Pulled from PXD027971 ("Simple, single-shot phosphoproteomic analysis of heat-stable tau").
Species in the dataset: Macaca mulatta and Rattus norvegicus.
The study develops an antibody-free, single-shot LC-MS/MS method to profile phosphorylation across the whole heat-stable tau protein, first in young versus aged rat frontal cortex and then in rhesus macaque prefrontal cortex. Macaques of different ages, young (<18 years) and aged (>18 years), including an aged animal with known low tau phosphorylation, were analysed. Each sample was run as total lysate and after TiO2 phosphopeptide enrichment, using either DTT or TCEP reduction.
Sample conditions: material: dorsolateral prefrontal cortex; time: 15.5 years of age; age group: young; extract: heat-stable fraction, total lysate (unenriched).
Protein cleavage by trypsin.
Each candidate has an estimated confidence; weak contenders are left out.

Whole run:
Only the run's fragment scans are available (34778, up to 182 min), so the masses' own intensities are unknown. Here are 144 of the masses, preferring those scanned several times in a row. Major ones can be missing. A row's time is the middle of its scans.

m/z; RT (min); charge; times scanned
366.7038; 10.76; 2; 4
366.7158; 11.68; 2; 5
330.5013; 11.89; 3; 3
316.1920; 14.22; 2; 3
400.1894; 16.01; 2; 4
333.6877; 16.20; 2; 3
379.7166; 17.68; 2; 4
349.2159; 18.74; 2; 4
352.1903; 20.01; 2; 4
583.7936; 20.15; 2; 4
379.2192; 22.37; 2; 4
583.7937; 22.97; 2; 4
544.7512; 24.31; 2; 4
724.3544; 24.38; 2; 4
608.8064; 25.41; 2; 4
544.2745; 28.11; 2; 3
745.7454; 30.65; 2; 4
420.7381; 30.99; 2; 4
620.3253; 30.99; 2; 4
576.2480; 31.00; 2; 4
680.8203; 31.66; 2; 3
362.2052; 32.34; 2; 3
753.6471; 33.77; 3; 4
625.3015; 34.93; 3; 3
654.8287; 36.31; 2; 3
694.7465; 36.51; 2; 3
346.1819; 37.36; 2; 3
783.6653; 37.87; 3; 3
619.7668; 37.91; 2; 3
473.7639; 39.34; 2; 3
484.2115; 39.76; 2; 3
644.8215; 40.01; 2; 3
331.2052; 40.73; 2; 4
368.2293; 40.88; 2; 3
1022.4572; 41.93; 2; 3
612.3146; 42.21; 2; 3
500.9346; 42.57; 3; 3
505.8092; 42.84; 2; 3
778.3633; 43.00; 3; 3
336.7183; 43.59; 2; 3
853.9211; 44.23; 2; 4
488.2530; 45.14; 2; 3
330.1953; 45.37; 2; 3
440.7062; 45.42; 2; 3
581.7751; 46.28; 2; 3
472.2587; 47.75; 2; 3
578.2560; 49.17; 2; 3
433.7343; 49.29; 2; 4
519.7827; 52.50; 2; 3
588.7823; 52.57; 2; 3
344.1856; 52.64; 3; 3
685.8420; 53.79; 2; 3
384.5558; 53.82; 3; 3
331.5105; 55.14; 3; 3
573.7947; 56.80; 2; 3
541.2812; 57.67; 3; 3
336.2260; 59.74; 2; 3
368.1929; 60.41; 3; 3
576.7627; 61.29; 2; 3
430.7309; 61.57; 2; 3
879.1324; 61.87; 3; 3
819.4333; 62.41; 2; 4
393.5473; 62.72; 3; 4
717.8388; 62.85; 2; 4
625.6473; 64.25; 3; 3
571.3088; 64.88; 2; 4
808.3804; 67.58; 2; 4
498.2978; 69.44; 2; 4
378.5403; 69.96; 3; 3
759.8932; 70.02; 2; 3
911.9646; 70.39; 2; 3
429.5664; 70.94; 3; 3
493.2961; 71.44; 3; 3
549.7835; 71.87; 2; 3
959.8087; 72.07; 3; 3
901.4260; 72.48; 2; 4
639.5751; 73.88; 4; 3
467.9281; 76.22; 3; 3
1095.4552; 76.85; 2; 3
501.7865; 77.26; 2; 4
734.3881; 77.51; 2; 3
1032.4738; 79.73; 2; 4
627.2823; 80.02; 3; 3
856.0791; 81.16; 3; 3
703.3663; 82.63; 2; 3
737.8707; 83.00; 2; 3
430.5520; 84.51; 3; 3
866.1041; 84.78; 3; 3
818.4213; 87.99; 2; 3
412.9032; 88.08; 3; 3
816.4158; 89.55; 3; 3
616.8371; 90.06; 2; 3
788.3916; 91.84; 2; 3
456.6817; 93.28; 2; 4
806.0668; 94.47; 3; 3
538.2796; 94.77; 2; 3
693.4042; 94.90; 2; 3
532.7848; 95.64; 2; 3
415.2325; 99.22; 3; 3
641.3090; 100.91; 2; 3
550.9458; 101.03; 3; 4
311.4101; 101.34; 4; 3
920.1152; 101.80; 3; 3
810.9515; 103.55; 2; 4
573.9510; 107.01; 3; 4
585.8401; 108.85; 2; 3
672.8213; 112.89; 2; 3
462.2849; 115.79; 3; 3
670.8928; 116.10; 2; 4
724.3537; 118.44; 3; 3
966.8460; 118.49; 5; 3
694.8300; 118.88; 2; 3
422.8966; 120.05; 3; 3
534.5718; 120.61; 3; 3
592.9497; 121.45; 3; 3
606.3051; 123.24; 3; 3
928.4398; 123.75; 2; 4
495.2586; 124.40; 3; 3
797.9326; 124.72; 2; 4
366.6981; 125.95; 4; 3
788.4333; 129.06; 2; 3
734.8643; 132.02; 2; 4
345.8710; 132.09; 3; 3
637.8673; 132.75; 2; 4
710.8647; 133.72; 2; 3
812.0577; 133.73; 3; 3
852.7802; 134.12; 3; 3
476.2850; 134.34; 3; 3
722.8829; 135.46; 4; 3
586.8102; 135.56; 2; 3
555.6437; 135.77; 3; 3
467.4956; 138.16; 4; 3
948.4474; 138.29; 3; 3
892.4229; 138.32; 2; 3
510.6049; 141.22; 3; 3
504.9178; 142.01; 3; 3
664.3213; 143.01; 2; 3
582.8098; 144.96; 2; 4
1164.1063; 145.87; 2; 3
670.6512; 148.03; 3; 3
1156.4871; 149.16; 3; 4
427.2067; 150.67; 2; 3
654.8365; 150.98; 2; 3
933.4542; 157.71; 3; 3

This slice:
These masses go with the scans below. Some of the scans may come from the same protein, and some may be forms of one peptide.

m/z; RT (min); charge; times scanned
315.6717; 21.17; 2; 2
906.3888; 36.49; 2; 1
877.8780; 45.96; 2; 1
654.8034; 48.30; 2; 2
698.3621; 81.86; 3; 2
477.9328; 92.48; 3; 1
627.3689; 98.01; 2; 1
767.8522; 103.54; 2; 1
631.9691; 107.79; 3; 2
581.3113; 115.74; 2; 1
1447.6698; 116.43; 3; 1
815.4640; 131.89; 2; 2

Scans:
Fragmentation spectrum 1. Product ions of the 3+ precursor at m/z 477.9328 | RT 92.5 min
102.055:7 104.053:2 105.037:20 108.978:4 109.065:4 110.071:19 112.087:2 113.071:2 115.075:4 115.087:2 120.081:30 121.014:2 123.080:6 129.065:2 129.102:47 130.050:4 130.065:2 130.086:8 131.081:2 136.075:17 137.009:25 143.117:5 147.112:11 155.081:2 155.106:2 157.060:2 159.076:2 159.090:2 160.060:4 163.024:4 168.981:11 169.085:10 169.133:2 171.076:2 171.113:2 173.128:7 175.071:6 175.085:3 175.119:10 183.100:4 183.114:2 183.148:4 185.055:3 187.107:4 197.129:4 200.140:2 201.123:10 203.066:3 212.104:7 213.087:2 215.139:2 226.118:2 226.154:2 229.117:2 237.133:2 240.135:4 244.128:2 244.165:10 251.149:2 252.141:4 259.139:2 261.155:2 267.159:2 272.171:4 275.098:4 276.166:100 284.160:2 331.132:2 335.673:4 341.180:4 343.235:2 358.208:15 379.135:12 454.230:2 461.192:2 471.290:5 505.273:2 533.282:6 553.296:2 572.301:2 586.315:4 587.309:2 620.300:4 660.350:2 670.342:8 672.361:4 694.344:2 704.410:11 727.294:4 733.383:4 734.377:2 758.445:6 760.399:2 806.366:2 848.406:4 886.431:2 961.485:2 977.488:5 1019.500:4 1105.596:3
Rank 1: LGGVKYDIDLPNK 99%
From: Copper transport protein ATOX1 (ATOX1, H9Z3B8)
Fragment ions: 129.102 = y1-18; 130.086 = y1-17; 131.081 = y2^2; 136.075 = immonium Y; 143.117 = a2; 147.112 = y1; 171.113 = b2; 200.140 = a3; 244.128 = y2-17; 261.155 = y2; 341.180 = y3-17; 358.208 = y3; 471.290 = y4; 553.296 = y9^2; 586.315 = y5; 733.383 = b7; 961.485 = b9; 977.488 = y8; 1105.596 = y9

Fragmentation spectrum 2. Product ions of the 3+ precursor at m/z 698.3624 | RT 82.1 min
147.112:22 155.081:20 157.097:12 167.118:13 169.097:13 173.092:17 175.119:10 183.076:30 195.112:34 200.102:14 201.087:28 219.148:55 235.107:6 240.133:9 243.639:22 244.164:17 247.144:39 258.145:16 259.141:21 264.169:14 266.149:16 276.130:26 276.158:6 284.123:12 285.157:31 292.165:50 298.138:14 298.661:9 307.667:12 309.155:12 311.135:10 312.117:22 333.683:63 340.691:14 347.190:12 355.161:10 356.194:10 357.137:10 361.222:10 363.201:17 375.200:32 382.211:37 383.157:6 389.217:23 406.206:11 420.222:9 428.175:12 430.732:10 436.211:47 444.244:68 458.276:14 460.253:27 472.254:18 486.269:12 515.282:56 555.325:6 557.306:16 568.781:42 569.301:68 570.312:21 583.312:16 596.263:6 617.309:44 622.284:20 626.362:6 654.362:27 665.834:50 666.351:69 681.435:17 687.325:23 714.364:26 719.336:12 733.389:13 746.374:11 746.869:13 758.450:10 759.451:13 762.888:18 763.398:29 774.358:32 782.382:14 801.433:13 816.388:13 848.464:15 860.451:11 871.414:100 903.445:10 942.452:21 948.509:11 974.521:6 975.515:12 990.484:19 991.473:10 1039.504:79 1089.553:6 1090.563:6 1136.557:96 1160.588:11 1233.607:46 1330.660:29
Rank 1: VFQPPPPPPPPAPSGDAPAEK 99%
From: Protein phosphatase 1 regulatory subunit 9B (PPP1R9B, F7G993)
Fragment ions: 147.112 = y1; 167.118 = internal PP-28; 169.097 = internal PA; 173.092 = internal AE-28; 183.076 = internal AE-18; 195.112 = internal PP; 201.087 = internal AE; 219.148 = a2; 240.133 = internal APA; 247.144 = b2; 258.145 = y5^2; 266.149 = internal PPA; 276.158 = y2; 284.123 = internal DAP; 292.165 = internal PPP; 298.138 = internal PAE; 347.190 = y3; 355.161 = internal DAPA; 357.137 = internal PSGD; 363.201 = internal PPPA; 375.200 = b3; 389.217 = internal PPPP; 420.222 = internal QPPP; 428.175 = internal PSGDA; 436.211 = y9^2; 444.244 = y4; 460.253 = internal PPPPA; 472.254 = b4; 486.269 = internal PPPPP; 515.282 = y5; 557.306 = internal PPPPPA; 568.781 = y12^2; 569.301 = b5; 617.309 = y13^2; 665.834 = y14^2; 687.325 = y7; 714.364 = y15^2; 762.888 = y16^2; 774.358 = y8; 871.414 = y9; 942.452 = y10; 1039.504 = y11; 1136.557 = y12; 1233.607 = y13; 1330.660 = y14

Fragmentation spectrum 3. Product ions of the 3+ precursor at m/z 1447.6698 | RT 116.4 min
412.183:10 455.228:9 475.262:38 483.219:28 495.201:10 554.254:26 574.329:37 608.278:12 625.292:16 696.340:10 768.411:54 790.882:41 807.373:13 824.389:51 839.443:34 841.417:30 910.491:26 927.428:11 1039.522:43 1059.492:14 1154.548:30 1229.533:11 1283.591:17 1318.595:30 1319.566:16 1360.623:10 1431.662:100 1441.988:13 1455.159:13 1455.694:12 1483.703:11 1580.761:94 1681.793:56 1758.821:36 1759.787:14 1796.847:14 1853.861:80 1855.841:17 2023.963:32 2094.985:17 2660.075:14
Rank 1: APGEQAAAQPHMEIPEGTTAEEAGIGDTPSLEDEAAGHVTQAR via the M+1 peak 90%
Fragment ions: 412.183 = internal PGEQ; 475.262 = y4; 483.219 = b5; 495.201 = internal PHME; 554.254 = b6; 574.329 = y5; 608.278 = b7-17; 625.292 = b7; 696.340 = b8; 768.411 = y7; 790.882 = y15^2; 807.373 = b9-17; 824.389 = b9; 839.443 = y8; 841.417 = y16^2; 910.491 = y9; 927.428 = y18^2; 1039.522 = y10; 1154.548 = y11; 1283.591 = y12; 1318.595 = b13; 1431.662 = b14; 1455.159 = y29^2; 1483.703 = y14; 1580.761 = y15; 1681.793 = y16; 1758.821 = y34^2; 1796.847 = y17; 1853.861 = y18; 2023.963 = y20; 2094.985 = y21

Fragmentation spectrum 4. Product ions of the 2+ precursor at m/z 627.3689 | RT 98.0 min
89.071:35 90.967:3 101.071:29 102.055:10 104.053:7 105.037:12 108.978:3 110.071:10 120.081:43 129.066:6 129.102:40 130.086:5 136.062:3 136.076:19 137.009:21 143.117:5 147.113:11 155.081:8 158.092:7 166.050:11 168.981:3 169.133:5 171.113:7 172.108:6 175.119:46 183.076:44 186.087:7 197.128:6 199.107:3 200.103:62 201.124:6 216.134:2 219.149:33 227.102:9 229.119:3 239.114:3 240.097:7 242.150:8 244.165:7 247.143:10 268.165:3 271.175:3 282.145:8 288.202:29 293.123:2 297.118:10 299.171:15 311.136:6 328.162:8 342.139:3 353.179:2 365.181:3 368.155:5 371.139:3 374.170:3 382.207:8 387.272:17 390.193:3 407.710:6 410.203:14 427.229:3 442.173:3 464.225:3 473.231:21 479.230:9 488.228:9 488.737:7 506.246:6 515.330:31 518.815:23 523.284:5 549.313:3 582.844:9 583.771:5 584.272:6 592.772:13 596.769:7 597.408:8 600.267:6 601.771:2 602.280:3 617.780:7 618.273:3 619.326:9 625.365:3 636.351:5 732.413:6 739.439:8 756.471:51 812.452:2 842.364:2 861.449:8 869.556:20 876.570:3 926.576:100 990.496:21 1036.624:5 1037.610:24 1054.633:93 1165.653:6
Rank 1: AQQGLQLQVLR 99%
From: Leucine zipper tumor suppressor family member 3 (LZTS3, F6QR40)
Fragment ions: 101.071 = immonium Q; 143.117 = internal GL-28; 158.092 = y1-17; 171.113 = internal GL; 172.108 = a2; 175.119 = y1; 183.076 = b2-17; 186.087 = internal QG; 200.103 = b2; 242.150 = internal LQ; 271.175 = y2-17; 288.202 = y2; 299.171 = internal QGL; 311.136 = b3-17; 328.162 = b3; 368.155 = b4-17; 387.272 = y3; 427.229 = internal QQGL; 515.330 = y4; 739.439 = y6-17; 756.471 = y6; 869.556 = y7; 926.576 = y8; 1037.610 = y9-17; 1054.633 = y9

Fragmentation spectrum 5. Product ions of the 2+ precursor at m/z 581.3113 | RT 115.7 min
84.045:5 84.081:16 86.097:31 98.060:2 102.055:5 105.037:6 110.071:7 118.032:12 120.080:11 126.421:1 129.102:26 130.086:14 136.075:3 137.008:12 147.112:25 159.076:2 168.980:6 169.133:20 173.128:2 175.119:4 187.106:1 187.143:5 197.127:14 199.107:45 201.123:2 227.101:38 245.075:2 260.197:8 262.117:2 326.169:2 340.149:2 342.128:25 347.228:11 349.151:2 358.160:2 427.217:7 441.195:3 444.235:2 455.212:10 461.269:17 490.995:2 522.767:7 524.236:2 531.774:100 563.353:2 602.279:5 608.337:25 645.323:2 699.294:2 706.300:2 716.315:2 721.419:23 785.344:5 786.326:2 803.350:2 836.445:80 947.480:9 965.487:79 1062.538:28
Rank 1: VPEDLFNSLK 75%
Fragment ions: 84.045 = immonium E-18; 84.081 = immonium K-17; 86.097 = immonium L/I; 102.055 = immonium E; 120.080 = immonium F; 129.102 = y1-18; 130.086 = y1-17; 147.112 = y1; 169.133 = a2; 173.128 = internal SL-28; 197.127 = b2; 199.107 = internal PE-28; 201.123 = internal SL; 227.101 = internal PE; 245.075 = internal ED; 260.197 = y2; 262.117 = internal FN; 326.169 = b3; 340.149 = internal EDL-18; 342.128 = internal PED; 347.228 = y3; 349.151 = internal FNS; 358.160 = internal EDL; 441.195 = b4; 455.212 = internal PEDL; 461.269 = y4; 522.767 = y9-18^2; 531.774 = y9^2; 602.279 = internal PEDLF; 608.337 = y5; 721.419 = y6; 836.445 = y7; 947.480 = y8-18; 965.487 = y8; 1062.538 = y9

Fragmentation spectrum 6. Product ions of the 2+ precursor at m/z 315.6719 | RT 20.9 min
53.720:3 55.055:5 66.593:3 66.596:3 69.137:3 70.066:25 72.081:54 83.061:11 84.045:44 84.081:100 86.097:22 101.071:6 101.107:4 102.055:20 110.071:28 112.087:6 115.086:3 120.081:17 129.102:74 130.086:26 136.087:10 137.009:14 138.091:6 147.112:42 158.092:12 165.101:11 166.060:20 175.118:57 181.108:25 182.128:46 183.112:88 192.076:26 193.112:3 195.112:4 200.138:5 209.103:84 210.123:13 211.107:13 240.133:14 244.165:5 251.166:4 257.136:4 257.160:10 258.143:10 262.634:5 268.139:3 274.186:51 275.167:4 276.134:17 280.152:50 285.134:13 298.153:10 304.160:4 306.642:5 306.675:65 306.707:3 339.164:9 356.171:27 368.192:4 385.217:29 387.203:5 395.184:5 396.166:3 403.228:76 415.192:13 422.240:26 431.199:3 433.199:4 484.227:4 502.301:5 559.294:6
Rank 1: unidentified

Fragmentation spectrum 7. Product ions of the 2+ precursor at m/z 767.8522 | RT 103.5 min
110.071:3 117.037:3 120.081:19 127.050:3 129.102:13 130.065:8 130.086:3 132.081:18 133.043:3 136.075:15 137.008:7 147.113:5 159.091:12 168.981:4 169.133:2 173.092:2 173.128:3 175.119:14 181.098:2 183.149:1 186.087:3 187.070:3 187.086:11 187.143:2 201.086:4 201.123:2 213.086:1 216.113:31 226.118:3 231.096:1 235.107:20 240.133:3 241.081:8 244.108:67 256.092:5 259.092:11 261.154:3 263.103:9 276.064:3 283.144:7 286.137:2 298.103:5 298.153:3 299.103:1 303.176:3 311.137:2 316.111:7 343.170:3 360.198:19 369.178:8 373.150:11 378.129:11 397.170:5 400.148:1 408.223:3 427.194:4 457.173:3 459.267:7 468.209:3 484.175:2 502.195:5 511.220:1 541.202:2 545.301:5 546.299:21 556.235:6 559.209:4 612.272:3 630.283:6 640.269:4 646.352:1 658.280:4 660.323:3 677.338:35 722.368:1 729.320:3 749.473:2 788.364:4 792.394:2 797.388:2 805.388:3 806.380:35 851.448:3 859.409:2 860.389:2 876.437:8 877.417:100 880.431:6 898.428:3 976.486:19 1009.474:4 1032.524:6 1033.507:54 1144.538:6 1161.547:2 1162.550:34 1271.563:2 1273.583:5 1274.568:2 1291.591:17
Rank 1: GWEEGVAQ(deam)MSVGQR 99%
From: peptidylprolyl isomerase (EGK_02578, G7N2R1)
Fragment ions: 159.091 = immonium W; 173.092 = internal AQ(deam)-28; 175.119 = y1; 186.087 = internal GQ; 187.070 = internal EG; 201.086 = internal AQ(deam); 216.113 = a2; 231.096 = internal EE-28; 241.081 = internal EE-18; 244.108 = b2; 259.092 = internal EE; 286.137 = internal EGV; 298.103 = internal EEG-18; 303.176 = y2; 316.111 = internal EEG; 343.170 = y3-17; 360.198 = y3; 373.150 = b3; 459.267 = y4; 502.195 = b4; 541.202 = b5-18; 546.299 = y5; 559.209 = b5; 630.283 = a6; 640.269 = b6-18; 658.280 = b6; 677.338 = y6; 729.320 = b7; 788.364 = y7-18; 806.380 = y7; 859.409 = y8-18; 860.389 = y8-17; 877.417 = y8; 976.486 = y9; 1033.507 = y10; 1144.538 = y11-18; 1162.550 = y11; 1273.583 = y12-18; 1274.568 = y12-17; 1291.591 = y12

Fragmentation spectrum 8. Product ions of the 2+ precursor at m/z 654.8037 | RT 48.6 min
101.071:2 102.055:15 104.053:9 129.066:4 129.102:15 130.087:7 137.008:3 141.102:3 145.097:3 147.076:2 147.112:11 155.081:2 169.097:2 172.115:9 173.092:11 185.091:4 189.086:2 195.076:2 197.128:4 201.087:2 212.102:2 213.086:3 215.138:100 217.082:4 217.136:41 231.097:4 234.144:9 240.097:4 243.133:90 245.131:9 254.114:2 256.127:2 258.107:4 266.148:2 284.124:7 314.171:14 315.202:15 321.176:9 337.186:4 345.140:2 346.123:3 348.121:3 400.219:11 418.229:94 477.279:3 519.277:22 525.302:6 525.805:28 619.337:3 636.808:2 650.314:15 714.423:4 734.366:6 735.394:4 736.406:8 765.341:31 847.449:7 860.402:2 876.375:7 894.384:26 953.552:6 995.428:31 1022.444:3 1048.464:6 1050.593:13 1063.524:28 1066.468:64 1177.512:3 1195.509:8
Rank 1: unknown

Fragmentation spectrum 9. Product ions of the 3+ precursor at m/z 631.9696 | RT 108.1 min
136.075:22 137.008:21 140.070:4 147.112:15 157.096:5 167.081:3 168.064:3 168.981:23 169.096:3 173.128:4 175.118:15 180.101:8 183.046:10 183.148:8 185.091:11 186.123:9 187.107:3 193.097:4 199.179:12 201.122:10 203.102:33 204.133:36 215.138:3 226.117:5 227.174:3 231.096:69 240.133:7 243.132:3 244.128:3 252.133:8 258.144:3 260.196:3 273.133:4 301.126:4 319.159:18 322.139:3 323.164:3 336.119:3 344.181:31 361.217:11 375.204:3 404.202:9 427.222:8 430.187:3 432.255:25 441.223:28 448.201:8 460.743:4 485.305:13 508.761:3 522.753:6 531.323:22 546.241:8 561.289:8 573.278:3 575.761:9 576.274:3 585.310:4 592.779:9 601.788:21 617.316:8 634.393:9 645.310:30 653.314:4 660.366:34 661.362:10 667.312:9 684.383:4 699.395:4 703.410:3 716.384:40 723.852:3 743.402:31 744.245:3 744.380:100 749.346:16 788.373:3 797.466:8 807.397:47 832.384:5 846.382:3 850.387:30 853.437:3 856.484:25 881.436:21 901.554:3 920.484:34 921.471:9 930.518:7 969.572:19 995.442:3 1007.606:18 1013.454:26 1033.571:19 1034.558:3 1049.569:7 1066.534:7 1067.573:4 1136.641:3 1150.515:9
Rank 1: RGQTCVVHYTGMLEDGK 99%
From: peptidylprolyl isomerase (EGK_02578, G7N2R1)
Fragment ions: 136.075 = immonium Y; 147.112 = y1; 186.123 = y2-18; 187.107 = y2-17; 204.133 = y2; 319.159 = y3; 322.139 = internal YTG; 323.164 = b6^2; 430.187 = y4-18; 441.223 = b8^2; 448.201 = y4; 522.753 = b9^2; 546.241 = b5; 561.289 = y5; 573.278 = b10^2; 575.761 = y10^2; 592.779 = b11-18^2; 601.788 = b11^2; 617.316 = a6; 645.310 = b6; 667.312 = b12^2; 716.384 = a7; 723.852 = b13^2; 744.380 = b7; 749.346 = y7; 788.373 = b14^2; 832.384 = y8-18; 850.387 = y8; 853.437 = a8; 881.436 = b8; 995.442 = y9-18; 1013.454 = y9; 1150.515 = y10

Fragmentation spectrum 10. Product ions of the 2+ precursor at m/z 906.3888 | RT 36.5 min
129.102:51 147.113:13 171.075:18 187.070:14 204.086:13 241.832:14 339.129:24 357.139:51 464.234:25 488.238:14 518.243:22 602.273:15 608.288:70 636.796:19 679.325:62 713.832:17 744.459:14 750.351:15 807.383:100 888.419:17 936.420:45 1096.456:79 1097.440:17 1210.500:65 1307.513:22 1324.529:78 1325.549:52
Rank 1: ADTSLNNC(cam)EGAAGSTSEK 99%
From: AN1-type zinc finger protein 5 (ZFAND5, F7C2C8)
Fragment ions: 129.102 = y1-18; 147.113 = y1; 187.070 = b2; 357.139 = b4-18; 464.234 = y4; 488.238 = b5; 602.273 = b6; 608.288 = y6; 679.325 = y7; 750.351 = y8; 807.383 = y9; 936.420 = y10; 1096.456 = y11; 1210.500 = y12; 1307.513 = y13-17; 1324.529 = y13

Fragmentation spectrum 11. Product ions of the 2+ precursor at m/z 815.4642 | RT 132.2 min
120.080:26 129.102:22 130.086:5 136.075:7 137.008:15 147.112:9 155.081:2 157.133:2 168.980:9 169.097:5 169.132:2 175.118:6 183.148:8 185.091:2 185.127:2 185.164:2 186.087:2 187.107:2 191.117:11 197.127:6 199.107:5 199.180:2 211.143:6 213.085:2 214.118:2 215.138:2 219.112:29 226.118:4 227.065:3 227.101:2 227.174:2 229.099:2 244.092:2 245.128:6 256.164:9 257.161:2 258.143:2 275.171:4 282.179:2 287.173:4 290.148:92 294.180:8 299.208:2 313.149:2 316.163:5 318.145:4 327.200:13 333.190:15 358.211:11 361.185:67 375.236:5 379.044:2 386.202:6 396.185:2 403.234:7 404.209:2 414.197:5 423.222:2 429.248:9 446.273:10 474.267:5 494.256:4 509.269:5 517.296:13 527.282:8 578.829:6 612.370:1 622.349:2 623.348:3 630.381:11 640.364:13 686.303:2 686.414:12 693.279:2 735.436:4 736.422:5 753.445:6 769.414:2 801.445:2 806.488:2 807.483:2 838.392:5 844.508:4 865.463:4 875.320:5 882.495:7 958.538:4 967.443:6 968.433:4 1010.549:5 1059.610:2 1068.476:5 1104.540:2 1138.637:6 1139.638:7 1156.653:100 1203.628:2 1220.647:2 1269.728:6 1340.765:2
Rank 1: AFAAIPTNTLLLEQK 99%
From: Muscular LMNA interacting protein (MLIP, F7EI76)
Fragment ions: 120.080 = immonium F; 129.102 = y1-18; 130.086 = y1-17; 147.112 = y1; 157.133 = internal AI-28; 183.148 = internal IP-28; 185.127 = internal AI; 191.117 = a2; 197.127 = internal TL-18; 199.107 = internal PT; 199.180 = internal LL-28; 211.143 = internal IP; 215.138 = internal TL; 219.112 = b2; 227.174 = internal LL; 256.164 = internal AAI; 257.161 = y2-18; 258.143 = y2-17; 275.171 = y2; 282.179 = internal AIP; 290.148 = b3; 313.149 = internal PTN; 333.190 = a4; 361.185 = b4; 386.202 = y3-18; 403.234 = internal FAAI; 404.209 = y3; 414.197 = internal PTNT; 446.273 = a5; 474.267 = b5; 517.296 = y4; 527.282 = internal PTNTL; 578.829 = y10^2; 612.370 = y5-18; 630.381 = y5; 640.364 = internal PTNTLL; 844.508 = y7; 1059.610 = y9; 1138.637 = y10-18; 1139.638 = y10-17; 1156.653 = y10; 1269.728 = y11; 1340.765 = y12

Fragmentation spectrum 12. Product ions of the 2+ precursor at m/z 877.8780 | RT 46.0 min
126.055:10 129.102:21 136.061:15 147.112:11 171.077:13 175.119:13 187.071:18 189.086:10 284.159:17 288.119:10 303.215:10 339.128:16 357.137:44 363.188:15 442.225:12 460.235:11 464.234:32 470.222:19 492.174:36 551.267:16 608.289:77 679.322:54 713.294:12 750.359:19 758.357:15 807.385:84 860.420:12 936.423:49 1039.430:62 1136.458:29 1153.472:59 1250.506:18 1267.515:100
Compared with scan 10, the neutral mass is about 57.02 Da lighter. The peaks in common include scan 10's b2, y1, y4, y6, y7, y8, y9 and y10. Moved by the same mass: that scan's y11 to 1039.430, y12 to 1153.472, y13 to 1267.515.
Rank 1: ADTSLNNCEGAAGSTSEK 99%
From: AN1-type zinc finger protein 5 (ZFAND5, F7C2C8)
Fragment ions: 129.102 = y1-18; 147.112 = y1; 171.077 = internal TS-18; 187.071 = b2; 189.086 = internal TS; 288.119 = b3; 357.137 = b4-18; 363.188 = y3; 464.234 = y4; 470.222 = b5-18; 551.267 = y5; 608.289 = y6; 679.322 = y7; 750.359 = y8; 807.385 = y9; 936.423 = y10; 1039.430 = y11; 1136.458 = y12-17; 1153.472 = y12; 1250.506 = y13-17; 1267.515 = y13

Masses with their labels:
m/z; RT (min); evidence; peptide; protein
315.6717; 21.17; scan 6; unlabelled; -
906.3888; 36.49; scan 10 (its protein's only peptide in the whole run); ADTSLNNC(cam)EGAAGSTSEK; ZFAND5 (rests on one peptide)
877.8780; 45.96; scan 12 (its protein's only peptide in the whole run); ADTSLNNCEGAAGSTSEK; ZFAND5 (rests on one peptide)
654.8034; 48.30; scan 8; unlabelled; -
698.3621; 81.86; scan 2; VFQPPPPPPPPAPSGDAPAEK; PPP1R9B
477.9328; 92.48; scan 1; LGGVKYDIDLPNK; ATOX1
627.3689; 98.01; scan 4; AQQGLQLQVLR; LZTS3
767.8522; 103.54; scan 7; GWEEGVAQ(deam)MSVGQR; peptidylprolyl isomerase (G7N2R1)
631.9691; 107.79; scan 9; RGQTCVVHYTGMLEDGK; peptidylprolyl isomerase (G7N2R1)
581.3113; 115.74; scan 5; VPEDLFNSLK (uncertain); -
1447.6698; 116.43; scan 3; APGEQAAAQPHMEIPEGTTAEEAGIGDTPSLEDEAAGHVTQAR via the M+1 peak; -
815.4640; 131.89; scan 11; AFAAIPTNTLLLEQK; MLIP

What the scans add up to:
- Scans 7 and 9: 2 peptides of peptidylprolyl isomerase (EGK_02578, G7N2R1). These scans cover residues 56-72 and 96-109 of its 145 residues.